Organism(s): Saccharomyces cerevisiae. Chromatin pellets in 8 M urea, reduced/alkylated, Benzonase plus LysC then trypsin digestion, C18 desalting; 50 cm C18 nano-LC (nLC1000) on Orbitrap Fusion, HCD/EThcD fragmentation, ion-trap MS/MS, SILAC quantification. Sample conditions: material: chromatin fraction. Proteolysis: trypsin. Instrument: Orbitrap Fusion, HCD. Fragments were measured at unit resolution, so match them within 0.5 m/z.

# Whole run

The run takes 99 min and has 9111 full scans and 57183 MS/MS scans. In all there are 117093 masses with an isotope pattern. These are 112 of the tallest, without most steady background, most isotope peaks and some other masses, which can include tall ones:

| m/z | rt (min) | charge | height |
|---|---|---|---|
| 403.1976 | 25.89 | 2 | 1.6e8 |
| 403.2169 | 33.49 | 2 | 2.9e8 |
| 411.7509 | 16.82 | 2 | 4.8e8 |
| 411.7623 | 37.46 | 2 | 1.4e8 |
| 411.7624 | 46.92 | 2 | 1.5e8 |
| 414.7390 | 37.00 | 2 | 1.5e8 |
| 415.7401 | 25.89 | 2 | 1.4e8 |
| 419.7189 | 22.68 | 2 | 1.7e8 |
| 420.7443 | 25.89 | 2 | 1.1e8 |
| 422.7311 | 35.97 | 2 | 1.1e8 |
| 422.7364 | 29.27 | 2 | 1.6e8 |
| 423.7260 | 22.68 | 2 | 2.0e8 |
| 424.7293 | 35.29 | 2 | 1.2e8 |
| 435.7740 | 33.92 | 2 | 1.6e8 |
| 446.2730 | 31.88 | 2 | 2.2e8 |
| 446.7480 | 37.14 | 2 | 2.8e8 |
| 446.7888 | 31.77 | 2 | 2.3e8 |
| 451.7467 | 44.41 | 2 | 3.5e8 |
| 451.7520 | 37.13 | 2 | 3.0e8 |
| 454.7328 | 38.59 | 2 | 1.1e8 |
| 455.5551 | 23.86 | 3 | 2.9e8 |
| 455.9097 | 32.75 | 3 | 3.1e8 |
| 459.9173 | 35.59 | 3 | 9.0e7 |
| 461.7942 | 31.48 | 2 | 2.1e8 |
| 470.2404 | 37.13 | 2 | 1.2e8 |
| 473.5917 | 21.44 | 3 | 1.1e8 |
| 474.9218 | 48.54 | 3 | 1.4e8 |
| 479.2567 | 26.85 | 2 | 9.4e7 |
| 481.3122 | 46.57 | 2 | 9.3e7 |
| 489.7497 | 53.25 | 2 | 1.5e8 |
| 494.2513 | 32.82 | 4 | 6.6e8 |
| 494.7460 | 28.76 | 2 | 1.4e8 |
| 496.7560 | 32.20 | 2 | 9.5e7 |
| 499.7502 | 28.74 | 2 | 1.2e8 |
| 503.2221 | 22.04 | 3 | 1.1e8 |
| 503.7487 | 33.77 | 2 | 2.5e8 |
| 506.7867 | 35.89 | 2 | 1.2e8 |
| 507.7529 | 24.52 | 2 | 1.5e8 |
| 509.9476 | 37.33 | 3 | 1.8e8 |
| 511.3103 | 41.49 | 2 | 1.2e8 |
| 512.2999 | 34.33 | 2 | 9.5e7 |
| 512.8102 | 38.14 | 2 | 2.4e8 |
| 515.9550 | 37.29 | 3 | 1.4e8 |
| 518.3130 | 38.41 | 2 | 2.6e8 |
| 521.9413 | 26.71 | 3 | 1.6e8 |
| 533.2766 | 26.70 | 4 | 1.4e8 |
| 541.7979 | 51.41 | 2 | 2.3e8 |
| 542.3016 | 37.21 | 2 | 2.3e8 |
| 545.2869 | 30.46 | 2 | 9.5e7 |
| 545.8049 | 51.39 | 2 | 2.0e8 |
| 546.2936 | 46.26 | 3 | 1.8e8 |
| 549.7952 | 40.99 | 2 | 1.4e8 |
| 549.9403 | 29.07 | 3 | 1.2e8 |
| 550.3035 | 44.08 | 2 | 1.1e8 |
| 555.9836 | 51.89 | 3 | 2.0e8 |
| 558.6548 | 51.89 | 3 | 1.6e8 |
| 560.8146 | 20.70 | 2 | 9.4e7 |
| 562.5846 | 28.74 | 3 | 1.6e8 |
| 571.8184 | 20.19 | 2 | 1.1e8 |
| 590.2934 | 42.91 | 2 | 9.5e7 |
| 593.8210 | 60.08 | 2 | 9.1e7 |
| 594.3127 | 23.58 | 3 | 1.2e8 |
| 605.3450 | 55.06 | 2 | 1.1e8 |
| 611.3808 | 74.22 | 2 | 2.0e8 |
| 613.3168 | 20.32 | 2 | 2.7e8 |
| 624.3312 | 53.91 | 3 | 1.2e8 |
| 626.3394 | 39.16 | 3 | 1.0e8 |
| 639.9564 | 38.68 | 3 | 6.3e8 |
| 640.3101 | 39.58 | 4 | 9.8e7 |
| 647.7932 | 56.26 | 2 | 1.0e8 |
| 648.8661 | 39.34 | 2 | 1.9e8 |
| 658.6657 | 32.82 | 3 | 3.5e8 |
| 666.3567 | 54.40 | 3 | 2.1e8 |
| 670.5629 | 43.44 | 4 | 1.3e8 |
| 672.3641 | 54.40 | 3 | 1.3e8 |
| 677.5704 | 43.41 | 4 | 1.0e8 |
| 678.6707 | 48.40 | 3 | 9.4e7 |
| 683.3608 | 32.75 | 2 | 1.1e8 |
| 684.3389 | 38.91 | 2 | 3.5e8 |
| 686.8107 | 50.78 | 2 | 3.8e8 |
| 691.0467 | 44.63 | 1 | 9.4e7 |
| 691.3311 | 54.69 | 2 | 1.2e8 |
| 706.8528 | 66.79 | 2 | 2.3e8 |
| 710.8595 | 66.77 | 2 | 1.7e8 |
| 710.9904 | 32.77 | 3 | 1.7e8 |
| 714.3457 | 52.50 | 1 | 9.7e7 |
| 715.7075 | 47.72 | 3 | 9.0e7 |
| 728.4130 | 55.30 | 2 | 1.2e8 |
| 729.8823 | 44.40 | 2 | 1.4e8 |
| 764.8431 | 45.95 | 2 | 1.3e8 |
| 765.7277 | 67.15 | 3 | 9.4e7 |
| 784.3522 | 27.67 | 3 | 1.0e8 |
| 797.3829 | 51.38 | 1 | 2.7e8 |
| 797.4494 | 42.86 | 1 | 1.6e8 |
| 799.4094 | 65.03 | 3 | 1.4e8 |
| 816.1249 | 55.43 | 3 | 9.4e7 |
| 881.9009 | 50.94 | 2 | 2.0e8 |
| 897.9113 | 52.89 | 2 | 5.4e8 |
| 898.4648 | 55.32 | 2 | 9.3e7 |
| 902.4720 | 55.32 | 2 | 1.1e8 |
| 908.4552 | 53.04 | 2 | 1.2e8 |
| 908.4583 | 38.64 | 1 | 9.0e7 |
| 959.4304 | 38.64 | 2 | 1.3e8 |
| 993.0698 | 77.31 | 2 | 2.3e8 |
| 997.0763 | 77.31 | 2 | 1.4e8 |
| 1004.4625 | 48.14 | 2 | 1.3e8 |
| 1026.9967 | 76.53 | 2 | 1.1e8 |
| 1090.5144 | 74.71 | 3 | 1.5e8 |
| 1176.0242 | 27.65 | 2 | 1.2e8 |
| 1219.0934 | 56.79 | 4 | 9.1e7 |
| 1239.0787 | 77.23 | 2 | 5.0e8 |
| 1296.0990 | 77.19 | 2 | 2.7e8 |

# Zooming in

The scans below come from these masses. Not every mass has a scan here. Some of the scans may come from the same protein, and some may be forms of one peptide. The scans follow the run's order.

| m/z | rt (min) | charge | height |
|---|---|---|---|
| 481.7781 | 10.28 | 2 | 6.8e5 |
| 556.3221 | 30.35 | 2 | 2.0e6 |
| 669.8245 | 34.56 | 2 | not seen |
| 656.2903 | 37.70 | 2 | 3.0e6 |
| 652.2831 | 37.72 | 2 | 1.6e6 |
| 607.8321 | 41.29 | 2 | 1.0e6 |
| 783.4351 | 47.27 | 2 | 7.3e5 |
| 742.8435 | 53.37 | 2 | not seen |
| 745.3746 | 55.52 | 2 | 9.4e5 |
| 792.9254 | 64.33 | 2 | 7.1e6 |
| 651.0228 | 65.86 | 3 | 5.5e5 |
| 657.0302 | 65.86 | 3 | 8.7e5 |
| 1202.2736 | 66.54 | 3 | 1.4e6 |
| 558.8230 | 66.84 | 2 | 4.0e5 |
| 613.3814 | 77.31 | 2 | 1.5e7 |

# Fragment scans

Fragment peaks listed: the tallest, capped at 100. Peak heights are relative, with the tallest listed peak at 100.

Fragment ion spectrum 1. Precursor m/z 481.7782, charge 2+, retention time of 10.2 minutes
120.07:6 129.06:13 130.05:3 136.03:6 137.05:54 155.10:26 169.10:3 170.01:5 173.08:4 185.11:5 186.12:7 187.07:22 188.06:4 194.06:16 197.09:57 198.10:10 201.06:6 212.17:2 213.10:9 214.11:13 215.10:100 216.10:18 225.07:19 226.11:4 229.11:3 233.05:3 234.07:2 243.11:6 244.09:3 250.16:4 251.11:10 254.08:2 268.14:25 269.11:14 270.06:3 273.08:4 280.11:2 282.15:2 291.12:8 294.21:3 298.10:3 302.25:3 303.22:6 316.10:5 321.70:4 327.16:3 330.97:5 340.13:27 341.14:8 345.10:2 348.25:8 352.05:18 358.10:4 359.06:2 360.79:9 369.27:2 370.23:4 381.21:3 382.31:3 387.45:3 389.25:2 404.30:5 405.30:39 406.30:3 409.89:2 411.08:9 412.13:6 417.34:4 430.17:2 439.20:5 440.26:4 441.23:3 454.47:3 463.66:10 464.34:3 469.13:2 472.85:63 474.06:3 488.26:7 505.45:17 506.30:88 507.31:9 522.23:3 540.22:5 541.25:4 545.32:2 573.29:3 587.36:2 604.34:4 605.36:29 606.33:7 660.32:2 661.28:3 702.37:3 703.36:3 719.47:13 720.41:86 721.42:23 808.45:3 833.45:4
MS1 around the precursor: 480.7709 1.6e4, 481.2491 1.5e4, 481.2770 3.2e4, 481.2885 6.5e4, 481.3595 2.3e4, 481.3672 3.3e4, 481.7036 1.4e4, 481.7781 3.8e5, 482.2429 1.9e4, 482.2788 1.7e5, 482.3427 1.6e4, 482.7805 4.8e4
Call: EIDVTGGK[Label:13C(6)15N(2)]K[Label:13C(6)15N(2)], probability 0.99
Annotation:
mz,ion
137.05,y1-18
155.10,y1
215.10,a2
225.07,b2-18
243.11,b2
291.12,y2
340.13,b3-18
348.25,y3
358.10,b3
360.79,y7^2
405.30,y4
406.30,y4+i
439.20,b4-18
472.85,p-18^2
488.26,y5-18
506.30,y5
507.31,y5+i
540.22,b5-18
605.36,y6
606.33,y6+i
702.37,y7-18
720.41,y7
721.42,y7+i
808.45,b8
833.45,y8

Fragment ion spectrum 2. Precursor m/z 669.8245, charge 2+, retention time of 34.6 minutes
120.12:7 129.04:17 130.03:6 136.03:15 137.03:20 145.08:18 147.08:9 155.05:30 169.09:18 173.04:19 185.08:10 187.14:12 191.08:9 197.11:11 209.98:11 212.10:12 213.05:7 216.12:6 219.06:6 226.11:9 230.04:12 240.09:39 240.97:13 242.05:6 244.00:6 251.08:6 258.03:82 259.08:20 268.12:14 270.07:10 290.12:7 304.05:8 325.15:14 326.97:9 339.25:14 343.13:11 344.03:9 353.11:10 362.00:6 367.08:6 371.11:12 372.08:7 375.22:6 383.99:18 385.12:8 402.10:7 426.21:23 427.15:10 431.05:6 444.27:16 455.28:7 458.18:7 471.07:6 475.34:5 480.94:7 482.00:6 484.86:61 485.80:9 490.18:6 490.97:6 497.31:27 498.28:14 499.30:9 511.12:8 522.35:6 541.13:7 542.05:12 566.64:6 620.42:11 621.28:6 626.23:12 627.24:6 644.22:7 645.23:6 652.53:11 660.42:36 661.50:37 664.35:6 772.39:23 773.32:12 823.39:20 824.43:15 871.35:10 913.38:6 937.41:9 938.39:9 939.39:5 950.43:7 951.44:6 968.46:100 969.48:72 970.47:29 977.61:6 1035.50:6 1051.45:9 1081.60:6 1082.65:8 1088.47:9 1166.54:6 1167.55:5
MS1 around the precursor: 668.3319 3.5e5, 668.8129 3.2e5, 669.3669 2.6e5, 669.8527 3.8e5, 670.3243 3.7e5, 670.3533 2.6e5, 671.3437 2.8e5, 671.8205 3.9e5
Call: ATDNNYYASALK[Label:13C(6)15N(2)], probability 0.99
Annotation:
mz,ion
136.03,Y immonium
137.03,y1-18
145.08,a2
155.05,y1
173.04,b2
251.08,y2-17
268.12,y2
270.07,b3-18
339.25,y3
402.10,b4
426.21,y4
497.31,y5
660.42,y6
823.39,y7
913.38,b8
937.41,y8
1051.45,y9

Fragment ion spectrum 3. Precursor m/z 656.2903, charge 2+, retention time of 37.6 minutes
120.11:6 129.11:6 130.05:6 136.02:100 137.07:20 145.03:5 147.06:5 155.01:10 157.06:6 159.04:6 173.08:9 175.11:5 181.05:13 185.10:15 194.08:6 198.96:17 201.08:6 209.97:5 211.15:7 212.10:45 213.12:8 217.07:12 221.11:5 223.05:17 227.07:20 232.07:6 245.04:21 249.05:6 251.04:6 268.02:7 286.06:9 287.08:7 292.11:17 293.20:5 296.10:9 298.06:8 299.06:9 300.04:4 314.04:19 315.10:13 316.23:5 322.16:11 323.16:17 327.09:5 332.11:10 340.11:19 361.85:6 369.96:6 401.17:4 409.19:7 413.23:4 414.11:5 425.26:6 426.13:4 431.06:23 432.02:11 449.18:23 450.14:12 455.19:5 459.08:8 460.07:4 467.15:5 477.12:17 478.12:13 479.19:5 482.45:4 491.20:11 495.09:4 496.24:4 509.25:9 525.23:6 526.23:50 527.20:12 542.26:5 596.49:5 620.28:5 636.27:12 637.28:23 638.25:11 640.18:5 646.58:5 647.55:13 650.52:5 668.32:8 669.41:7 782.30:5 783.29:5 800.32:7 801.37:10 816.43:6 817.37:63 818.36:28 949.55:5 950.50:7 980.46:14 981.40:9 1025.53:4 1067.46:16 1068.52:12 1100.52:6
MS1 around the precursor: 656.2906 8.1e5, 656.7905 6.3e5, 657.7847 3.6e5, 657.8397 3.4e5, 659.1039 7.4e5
Call: EDSYYQWQGK[Label:13C(6)15N(2)], probability 0.99
Annotation:
mz,ion
136.02,Y immonium
155.01,y1
159.04,W immonium
194.08,y2-18
212.10,y2
217.07,a2
227.07,b2-18
245.04,b2
314.04,b3-18
322.16,y3-18
323.16,y3-17
332.11,b3
340.11,y3
409.19,y6^2
467.15,a4
477.12,b4-18
495.09,b4
509.25,y4-17
526.23,y4
527.20,y4+i
637.28,y5-17
638.25,y5-17+i
640.18,b5-18
647.55,p-18^2
800.32,y6-17
817.37,y6
818.36,y6+i
980.46,y7
981.40,y7+i
1067.46,y8
1068.52,y8+i
1100.52,b8

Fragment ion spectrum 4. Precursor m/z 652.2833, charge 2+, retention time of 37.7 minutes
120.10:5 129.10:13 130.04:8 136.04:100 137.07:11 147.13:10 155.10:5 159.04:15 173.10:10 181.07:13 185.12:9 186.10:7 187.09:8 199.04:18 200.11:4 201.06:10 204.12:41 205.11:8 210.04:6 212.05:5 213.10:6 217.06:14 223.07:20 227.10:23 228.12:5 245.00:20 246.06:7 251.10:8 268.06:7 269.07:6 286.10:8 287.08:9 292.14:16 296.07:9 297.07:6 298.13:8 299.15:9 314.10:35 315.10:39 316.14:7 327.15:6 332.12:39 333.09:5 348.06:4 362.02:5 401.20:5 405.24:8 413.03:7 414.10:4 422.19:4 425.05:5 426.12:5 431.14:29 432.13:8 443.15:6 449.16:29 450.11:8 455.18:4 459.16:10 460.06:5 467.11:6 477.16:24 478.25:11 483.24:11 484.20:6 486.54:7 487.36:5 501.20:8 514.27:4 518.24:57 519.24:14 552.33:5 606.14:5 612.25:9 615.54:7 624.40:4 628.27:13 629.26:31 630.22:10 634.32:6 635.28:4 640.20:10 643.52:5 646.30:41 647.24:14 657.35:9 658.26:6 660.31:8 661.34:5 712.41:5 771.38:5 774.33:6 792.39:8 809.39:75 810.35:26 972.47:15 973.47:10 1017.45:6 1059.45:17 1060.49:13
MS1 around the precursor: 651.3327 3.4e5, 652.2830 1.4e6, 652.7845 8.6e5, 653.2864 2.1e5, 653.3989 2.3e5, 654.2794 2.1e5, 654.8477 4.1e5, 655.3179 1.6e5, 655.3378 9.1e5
Relative to scan 3, this peptide measures about 8.01 Da lighter. Shared peaks include that scan's b2. Shifted by that mass, divided by the ion's charge: that scan's y1 to 147.13, y2 to 204.12, y4 to 518.24, y6 to 809.39, y6^2 to 405.24.
Call: EDSYYQWQGK, probability 0.99
Annotation:
mz,ion
129.10,y1-18
136.04,Y immonium
147.13,y1
159.04,W immonium
187.09,y2-17
204.12,y2
217.06,a2
227.10,b2-18
245.00,b2
314.10,b3-18 or y3-18
332.12,y3 or b3
405.24,y6^2
467.11,a4
477.16,b4-18
501.20,y4-17
518.24,y4
519.24,y4+i
629.26,y5-17
630.22,y5-17+i
640.20,b5-18
646.30,y5
647.24,y5+i
658.26,b5
792.39,y6-17
809.39,y6
810.35,y6+i
972.47,y7
973.47,y7+i
1059.45,y8
1060.49,y8+i

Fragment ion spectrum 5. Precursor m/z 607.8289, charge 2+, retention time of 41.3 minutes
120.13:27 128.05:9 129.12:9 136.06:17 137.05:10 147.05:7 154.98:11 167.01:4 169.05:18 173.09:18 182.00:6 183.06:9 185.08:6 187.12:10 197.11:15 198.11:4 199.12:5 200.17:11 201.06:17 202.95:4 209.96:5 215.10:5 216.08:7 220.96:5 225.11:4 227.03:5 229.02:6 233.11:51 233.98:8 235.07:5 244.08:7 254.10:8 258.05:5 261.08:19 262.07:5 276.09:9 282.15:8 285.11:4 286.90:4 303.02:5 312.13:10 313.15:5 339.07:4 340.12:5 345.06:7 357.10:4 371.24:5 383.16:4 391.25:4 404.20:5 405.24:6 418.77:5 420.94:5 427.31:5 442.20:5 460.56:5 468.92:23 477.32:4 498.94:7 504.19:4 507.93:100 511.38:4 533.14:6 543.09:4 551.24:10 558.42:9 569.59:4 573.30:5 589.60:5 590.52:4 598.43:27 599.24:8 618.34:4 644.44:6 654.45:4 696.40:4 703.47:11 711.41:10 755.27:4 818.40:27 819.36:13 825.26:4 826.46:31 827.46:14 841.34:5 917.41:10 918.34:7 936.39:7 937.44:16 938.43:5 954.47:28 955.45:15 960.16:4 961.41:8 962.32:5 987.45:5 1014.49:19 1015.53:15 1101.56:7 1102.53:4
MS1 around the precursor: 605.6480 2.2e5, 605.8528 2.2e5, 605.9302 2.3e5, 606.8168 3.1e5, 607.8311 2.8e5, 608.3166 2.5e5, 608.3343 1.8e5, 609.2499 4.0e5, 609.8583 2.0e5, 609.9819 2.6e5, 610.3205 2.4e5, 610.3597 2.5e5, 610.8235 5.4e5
Call: IFQDISQEVK[Label:13C(6)15N(2)], probability 0.99
Annotation:
mz,ion
120.13,F immonium
154.98,y1
233.11,a2
254.10,y2
261.08,b2
371.24,b3-18
383.16,y3
468.92,y8-18^2
504.19,b4
511.38,y4
551.24,y9^2
598.43,y5
599.24,y5+i
711.41,y6
826.46,y7
827.46,y7+i
936.39,y8-18
937.44,y8-17
938.43,y8-17+i
954.47,y8
955.45,y8+i
961.41,b8
962.32,b8+i
1101.56,y9
1102.53,y9+i

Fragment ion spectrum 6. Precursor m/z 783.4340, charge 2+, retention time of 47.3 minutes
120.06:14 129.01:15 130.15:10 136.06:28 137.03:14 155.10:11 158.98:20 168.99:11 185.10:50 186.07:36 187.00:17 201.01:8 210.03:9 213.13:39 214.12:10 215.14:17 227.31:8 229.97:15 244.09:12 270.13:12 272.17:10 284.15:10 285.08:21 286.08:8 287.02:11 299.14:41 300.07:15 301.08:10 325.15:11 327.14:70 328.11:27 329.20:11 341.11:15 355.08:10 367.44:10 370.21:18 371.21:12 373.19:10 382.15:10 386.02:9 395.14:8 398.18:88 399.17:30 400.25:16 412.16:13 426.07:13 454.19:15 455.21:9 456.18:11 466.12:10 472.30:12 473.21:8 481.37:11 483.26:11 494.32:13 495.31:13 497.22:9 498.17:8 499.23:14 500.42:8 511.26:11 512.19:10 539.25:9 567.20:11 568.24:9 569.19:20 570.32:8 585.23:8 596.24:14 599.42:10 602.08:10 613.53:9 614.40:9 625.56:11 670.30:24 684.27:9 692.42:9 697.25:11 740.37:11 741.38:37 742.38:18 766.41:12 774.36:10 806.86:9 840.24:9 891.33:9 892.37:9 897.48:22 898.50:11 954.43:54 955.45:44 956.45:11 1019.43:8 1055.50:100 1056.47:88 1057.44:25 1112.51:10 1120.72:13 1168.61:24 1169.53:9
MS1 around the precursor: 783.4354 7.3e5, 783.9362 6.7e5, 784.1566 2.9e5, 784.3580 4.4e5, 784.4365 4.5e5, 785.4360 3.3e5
Call: VINAITGGVATDIADK[Label:13C(6)15N(2)], probability 0.99
Annotation:
mz,ion
155.10,y1
185.10,a2
213.13,b2
270.13,y2
299.14,a3
327.14,b3
341.11,y3
370.21,a4
398.18,b4
399.17,b4+i
454.19,y4
483.26,a5
494.32,b5-17
511.26,b5
569.19,y5
570.32,y5+i
670.30,y6
741.38,y7
742.38,y7+i
774.36,p-18^2
897.48,y9
898.50,y9+i
954.43,y10
1055.50,y11
1112.51,b12
1168.61,y12
1169.53,y12+i

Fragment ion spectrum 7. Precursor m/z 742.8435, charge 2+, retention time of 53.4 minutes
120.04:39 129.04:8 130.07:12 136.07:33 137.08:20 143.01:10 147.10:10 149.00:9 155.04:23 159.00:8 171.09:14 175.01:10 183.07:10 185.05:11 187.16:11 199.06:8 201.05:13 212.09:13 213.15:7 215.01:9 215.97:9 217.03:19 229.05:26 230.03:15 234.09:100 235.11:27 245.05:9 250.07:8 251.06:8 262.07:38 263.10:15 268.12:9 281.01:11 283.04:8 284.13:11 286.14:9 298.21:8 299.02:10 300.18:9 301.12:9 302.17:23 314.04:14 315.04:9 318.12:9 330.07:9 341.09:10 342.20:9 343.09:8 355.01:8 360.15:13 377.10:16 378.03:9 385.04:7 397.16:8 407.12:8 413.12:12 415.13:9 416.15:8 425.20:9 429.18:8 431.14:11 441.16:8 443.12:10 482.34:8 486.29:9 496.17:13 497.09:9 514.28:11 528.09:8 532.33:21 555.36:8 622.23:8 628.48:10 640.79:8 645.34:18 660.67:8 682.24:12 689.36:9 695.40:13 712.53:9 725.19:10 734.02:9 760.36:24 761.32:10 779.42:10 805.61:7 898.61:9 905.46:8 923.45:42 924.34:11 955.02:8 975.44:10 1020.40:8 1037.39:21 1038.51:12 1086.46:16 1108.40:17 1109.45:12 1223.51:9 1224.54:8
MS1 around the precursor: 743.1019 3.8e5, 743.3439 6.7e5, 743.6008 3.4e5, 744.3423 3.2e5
Call: NFDANYDLTEFK[Label:13C(6)15N(2)], probability 0.99
Annotation:
mz,ion
120.04,F immonium
136.07,Y immonium
155.04,y1
234.09,a2
245.05,b2-17
262.07,b2
284.13,y2-18
302.17,y2
360.15,b3-17
377.10,b3
431.14,b4-17 or y3
514.28,y4-18
532.33,y4
645.34,y5
725.19,b6
734.02,p-18^2
760.36,y6
761.32,y6+i
905.46,y7-18
923.45,y7
924.34,y7+i
1020.40,y8-17
1037.39,y8 or b9-17
1108.40,y9
1109.45,y9+i
1223.51,y10
1224.54,y10+i

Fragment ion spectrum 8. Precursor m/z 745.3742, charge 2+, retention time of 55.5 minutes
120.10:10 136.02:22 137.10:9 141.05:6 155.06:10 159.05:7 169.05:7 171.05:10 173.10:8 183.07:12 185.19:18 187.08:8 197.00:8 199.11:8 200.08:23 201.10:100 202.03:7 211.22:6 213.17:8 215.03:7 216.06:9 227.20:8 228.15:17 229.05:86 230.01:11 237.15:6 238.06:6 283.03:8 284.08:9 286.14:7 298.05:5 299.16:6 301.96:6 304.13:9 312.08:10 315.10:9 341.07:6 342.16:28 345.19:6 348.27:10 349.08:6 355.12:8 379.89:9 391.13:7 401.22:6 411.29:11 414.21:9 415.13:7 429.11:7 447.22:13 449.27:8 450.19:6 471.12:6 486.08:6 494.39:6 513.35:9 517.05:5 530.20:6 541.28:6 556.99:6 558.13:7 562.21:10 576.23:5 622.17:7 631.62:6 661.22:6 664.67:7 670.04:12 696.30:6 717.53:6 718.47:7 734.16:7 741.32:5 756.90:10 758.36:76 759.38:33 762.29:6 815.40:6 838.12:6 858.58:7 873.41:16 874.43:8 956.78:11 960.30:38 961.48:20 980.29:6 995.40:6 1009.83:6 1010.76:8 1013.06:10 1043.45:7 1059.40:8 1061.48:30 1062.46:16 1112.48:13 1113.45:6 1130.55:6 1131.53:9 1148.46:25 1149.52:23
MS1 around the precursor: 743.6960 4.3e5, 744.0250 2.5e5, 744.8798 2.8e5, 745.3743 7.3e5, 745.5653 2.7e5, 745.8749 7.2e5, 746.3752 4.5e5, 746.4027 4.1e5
Call: DILSTSDPVDVYR[Label:13C(6)15N(4)], probability 0.99
Annotation:
mz,ion
136.02,Y immonium
185.19,y1
201.10,a2
229.05,b2
342.16,b3
348.27,y2
379.89,y6^2
401.22,a4
447.22,y3
530.20,b5
562.21,y4
661.22,y5
741.32,y6-17
758.36,y6
759.38,y6+i
873.41,y7
874.43,y7+i
960.30,y8
961.48,y8+i
1061.48,y9
1062.46,y9+i
1130.55,y10-18
1131.53,y10-17
1148.46,y10

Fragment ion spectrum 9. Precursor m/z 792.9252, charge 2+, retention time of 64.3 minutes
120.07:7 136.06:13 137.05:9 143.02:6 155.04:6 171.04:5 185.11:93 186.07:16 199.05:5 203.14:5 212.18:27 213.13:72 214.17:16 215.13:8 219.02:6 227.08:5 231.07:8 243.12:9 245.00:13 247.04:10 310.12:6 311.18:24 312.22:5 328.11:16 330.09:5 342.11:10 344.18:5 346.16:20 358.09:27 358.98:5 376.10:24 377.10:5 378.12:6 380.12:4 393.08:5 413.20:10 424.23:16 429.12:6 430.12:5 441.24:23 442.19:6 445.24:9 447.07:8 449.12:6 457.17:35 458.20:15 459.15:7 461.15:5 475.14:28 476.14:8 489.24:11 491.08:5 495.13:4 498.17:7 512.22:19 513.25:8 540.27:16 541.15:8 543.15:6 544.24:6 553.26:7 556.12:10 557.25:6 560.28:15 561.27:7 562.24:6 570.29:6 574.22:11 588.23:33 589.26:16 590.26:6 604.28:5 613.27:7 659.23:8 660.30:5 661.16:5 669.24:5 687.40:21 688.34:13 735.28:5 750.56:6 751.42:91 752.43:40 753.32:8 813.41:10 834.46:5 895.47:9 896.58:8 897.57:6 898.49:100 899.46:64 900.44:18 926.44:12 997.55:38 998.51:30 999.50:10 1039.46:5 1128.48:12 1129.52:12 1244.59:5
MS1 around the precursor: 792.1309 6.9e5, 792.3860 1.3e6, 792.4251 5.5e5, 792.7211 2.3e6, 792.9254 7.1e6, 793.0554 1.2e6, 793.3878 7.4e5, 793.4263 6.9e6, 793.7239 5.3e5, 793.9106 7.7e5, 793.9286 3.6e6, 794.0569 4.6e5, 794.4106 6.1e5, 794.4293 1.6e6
Call: VLEDMVFPTEIVGK[Label:13C(6)15N(2)], probability 0.99
Annotation:
mz,ion
120.07,F immonium
155.04,y1
185.11,a2
212.18,y2
213.13,b2
311.18,y3
342.11,b3
376.10,y7^2
424.23,y4
429.12,a4
457.17,b4
553.26,y5
560.28,a5
570.29,b5-18
588.23,b5
589.26,b5+i
659.23,a6
669.24,b6-18
687.40,b6
751.42,y7
752.43,y7+i
834.46,b7
898.49,y8
899.46,y8+i
997.55,y9
998.51,y9+i
1128.48,y10

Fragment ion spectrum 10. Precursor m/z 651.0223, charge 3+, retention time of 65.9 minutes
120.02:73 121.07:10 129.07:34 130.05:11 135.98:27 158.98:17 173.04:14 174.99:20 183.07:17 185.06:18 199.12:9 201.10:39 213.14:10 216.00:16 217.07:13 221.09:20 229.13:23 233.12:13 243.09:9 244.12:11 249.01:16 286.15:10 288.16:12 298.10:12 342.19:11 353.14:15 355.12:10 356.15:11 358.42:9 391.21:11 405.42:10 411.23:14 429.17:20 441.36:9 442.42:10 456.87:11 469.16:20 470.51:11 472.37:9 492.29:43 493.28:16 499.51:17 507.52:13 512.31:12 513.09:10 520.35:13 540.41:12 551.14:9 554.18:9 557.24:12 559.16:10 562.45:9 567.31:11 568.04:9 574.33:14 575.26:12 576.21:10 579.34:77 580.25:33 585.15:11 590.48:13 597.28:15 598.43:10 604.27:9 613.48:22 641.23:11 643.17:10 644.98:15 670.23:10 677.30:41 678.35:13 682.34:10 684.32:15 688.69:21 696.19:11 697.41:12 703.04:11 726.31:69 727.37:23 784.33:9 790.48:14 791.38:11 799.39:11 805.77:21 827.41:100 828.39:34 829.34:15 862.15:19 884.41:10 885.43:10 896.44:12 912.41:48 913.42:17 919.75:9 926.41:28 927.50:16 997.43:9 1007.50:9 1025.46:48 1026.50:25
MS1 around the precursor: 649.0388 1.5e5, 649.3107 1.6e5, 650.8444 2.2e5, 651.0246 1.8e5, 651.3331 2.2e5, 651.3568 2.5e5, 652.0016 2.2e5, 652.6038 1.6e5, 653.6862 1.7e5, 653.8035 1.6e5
Call: LDISKPEEIVTFSGFLR, probability 0.99
Annotation:
mz,ion
120.02,F immonium
174.99,y1
201.10,a2
229.13,b2
288.16,y2
342.19,b3
429.17,b4
456.87,b8^2
492.29,y4
493.28,y4+i
520.35,y9^2
557.24,b5
579.34,y5
580.25,y5+i
613.48,b11^2 or y16^3
726.31,y6
727.37,y6+i
827.41,y7
828.39,y7+i
862.15,y15^2
912.41,b8
913.42,b8+i
926.41,y8
927.50,y8+i
1025.46,b9
1026.50,b9+i

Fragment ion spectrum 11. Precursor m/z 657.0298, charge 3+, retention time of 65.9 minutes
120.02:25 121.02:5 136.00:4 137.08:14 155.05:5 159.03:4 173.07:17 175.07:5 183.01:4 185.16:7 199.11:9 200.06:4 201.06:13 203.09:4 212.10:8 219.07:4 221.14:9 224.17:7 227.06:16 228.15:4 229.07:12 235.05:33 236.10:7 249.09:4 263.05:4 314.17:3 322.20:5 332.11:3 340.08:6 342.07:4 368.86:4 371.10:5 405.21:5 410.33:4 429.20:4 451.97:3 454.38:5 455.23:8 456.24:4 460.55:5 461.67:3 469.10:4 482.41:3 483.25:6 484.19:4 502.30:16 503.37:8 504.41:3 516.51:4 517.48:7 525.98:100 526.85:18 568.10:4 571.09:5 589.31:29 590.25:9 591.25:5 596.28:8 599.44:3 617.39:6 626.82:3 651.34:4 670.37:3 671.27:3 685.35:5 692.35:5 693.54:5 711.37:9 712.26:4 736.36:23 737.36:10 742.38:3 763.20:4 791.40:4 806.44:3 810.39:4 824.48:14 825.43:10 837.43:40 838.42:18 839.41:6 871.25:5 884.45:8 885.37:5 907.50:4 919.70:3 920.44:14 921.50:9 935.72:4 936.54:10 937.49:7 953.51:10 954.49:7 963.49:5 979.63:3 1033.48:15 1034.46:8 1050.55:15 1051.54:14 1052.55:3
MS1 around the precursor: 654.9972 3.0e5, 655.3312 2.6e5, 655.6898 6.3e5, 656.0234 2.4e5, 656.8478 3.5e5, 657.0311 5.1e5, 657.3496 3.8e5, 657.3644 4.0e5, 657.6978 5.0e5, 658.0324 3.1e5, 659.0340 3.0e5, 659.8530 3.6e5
Call: LDISK[Label:13C(6)15N(2)]PEEIVTFSGFLR[Label:13C(6)15N(4)], probability 0.99
Annotation:
mz,ion
120.02,F immonium
185.16,y1
201.06,a2
229.07,b2
314.17,a3
429.20,b4
502.30,y4
589.31,y5
590.25,y5+i
736.36,y6
737.36,y6+i
791.40,b7
837.43,y7
838.42,y7+i
920.44,b8
921.50,b8+i
936.54,y8
937.49,y8+i
1033.48,b9
1034.46,b9+i

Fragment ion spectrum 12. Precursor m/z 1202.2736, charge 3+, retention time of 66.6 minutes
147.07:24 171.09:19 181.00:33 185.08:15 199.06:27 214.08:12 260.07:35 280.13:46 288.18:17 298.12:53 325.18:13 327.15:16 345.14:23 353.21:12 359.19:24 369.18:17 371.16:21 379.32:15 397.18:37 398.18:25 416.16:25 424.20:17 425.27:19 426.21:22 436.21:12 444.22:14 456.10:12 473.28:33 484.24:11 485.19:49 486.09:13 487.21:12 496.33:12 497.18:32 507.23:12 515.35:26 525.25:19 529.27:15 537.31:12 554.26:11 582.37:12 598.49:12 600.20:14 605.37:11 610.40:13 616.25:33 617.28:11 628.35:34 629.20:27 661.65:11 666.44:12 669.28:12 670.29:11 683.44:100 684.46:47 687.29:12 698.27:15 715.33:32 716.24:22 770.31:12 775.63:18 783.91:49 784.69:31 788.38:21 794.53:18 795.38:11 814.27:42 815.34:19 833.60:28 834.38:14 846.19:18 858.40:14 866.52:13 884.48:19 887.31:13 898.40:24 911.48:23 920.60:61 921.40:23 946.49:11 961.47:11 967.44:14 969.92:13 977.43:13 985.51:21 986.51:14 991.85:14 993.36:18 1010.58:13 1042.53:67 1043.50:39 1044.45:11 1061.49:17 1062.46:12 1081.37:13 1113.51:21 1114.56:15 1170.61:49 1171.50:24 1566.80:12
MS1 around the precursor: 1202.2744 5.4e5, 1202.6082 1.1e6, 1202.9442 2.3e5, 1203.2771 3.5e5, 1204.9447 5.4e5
Call: VSGSIAIC[Carbamidomethyl]GTDYPGSENMVVPTVVGAGSSQPINVIK picked at isotope +1, probability 0.99
Annotation:
mz,ion
147.07,y1
260.07,y2
359.19,y3
426.21,b5-18
444.22,b5
473.28,y4
497.18,b6-18
515.35,b6
628.35,b7
666.44,y6-17
683.44,y6
684.46,y6+i
770.31,b8-18
783.91,y16^2
788.38,b8
833.60,y17^2
898.40,y8
911.48,b18-18^2
920.60,b18^2
946.49,b10
969.92,b19^2
985.51,y9
986.51,y9+i
1010.58,b20-18^2
1042.53,y10
1043.50,y10+i
1061.49,b11
1062.46,b11+i
1113.51,y11 or y22^2
1170.61,y12
1171.50,y12+i
1566.80,y16

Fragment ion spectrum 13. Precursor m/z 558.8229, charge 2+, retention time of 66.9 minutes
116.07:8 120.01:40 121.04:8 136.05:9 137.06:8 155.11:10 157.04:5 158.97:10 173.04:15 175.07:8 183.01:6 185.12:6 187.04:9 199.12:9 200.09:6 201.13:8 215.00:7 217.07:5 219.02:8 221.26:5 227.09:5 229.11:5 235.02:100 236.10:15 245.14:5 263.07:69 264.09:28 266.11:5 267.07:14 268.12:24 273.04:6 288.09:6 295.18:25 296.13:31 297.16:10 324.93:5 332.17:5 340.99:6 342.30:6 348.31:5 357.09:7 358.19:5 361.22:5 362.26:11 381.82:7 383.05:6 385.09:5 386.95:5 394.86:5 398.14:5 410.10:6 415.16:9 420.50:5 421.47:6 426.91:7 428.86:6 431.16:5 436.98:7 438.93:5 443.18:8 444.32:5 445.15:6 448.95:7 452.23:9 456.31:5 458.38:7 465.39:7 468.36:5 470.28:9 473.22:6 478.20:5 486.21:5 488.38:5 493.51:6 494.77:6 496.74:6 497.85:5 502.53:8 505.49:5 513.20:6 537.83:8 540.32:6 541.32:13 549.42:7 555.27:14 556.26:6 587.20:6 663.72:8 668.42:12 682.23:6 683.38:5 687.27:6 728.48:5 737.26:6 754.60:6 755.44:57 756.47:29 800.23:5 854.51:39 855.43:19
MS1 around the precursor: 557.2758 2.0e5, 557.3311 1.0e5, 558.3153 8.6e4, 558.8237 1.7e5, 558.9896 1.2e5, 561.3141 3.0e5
Call: DFVSLSSILK[Label:13C(6)15N(2)], probability 0.99
Annotation:
mz,ion
120.01,F immonium
155.11,y1
235.02,a2
245.14,b2-18
263.07,b2
268.12,y2
362.26,b3
431.16,b4-18
468.36,y4
555.27,y5
556.26,y5+i
668.42,y6
755.44,y7
756.47,y7+i
854.51,y8
855.43,y8+i

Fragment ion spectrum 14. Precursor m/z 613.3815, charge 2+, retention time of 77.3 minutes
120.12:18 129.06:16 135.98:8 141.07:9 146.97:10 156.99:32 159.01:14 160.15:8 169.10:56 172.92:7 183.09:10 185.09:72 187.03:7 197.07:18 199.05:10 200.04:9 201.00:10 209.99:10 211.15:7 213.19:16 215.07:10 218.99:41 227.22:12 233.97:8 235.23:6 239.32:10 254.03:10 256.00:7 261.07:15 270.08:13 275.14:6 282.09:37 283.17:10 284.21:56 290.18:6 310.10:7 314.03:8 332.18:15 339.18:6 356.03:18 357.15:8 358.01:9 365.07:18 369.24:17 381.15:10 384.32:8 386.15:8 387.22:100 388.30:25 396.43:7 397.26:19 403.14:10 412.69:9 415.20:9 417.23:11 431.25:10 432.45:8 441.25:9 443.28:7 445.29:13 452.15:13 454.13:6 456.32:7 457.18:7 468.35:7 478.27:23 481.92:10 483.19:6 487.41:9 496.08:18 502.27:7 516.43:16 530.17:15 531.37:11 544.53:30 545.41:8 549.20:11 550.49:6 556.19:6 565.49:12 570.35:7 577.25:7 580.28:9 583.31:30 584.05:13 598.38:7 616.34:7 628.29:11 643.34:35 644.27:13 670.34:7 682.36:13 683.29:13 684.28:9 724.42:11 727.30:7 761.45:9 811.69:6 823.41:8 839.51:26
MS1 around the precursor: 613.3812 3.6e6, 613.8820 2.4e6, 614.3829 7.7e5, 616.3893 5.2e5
Call: ALVLFVPVPALS, probability 0.99
Annotation:
mz,ion
120.12,F immonium
156.99,a2
185.09,b2
218.99,y2
284.21,b3
290.18,y3
369.24,a4
387.22,y4
388.30,y4+i
397.26,b4
583.31,y6
643.34,b6
644.27,b6+i
682.36,y7
839.51,b8

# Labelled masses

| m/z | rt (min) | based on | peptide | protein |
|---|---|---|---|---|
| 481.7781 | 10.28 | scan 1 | EIDVTGGK[Label:13C(6)15N(2)]K[Label:13C(6)15N(2)] | RPS7B |
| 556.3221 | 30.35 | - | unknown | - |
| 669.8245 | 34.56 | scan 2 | ATDNNYYASALK[Label:13C(6)15N(2)] | SPT6 |
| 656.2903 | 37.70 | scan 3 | EDSYYQWQGK[Label:13C(6)15N(2)] | UTH1 |
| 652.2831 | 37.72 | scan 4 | EDSYYQWQGK | UTH1 |
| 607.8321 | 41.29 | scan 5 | IFQDISQEVK[Label:13C(6)15N(2)] | SPT6 |
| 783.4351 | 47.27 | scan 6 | VINAITGGVATDIADK[Label:13C(6)15N(2)] | AYR1 |
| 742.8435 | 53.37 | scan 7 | NFDANYDLTEFK[Label:13C(6)15N(2)] | SPT6 |
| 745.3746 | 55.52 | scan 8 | DILSTSDPVDVYR[Label:13C(6)15N(4)] | AYR1 |
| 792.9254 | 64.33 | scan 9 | VLEDMVFPTEIVGK[Label:13C(6)15N(2)] | RPS7B |
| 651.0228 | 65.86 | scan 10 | LDISKPEEIVTFSGFLR | AYR1 |
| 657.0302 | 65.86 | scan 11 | LDISK[Label:13C(6)15N(2)]PEEIVTFSGFLR[Label:13C(6)15N(4)] | AYR1 |
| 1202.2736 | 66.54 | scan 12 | VSGSIAIC[Carbamidomethyl]GTDYPGSENMVVPTVVGAGSSQPINVIK picked at isotope +1 | UTH1 |
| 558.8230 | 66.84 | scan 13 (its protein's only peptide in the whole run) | DFVSLSSILK[Label:13C(6)15N(2)] | YIM1 (rests on one peptide) |
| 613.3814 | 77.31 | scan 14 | ALVLFVPVPALS | RPS7B |

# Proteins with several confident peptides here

- Scans 1, 9 and 14: 3 peptides of Small ribosomal subunit protein eS7B (RPS7B, P48164). These scans cover residues 48-68 and 125-138 of its 190 residues.
- Scans 2, 5 and 7: 3 peptides of Transcription elongation factor SPT6 (SPT6, P23615). These scans cover residues 360-371, 701-710 and 938-949 of its 1451 residues.
- Scans 3, 4 and 12: 2 peptides of Probable secreted beta-glucosidase UTH1 (UTH1, P36135). These scans cover residues 214-259 of its 365 residues.
- Scans 6, 8, 10 and 11: 3 peptides of NADPH-dependent 1-acyldihydroxyacetone phosphate reductase (AYR1, P40471). These scans cover residues 63-79, 182-197 and 240-252 of its 297 residues.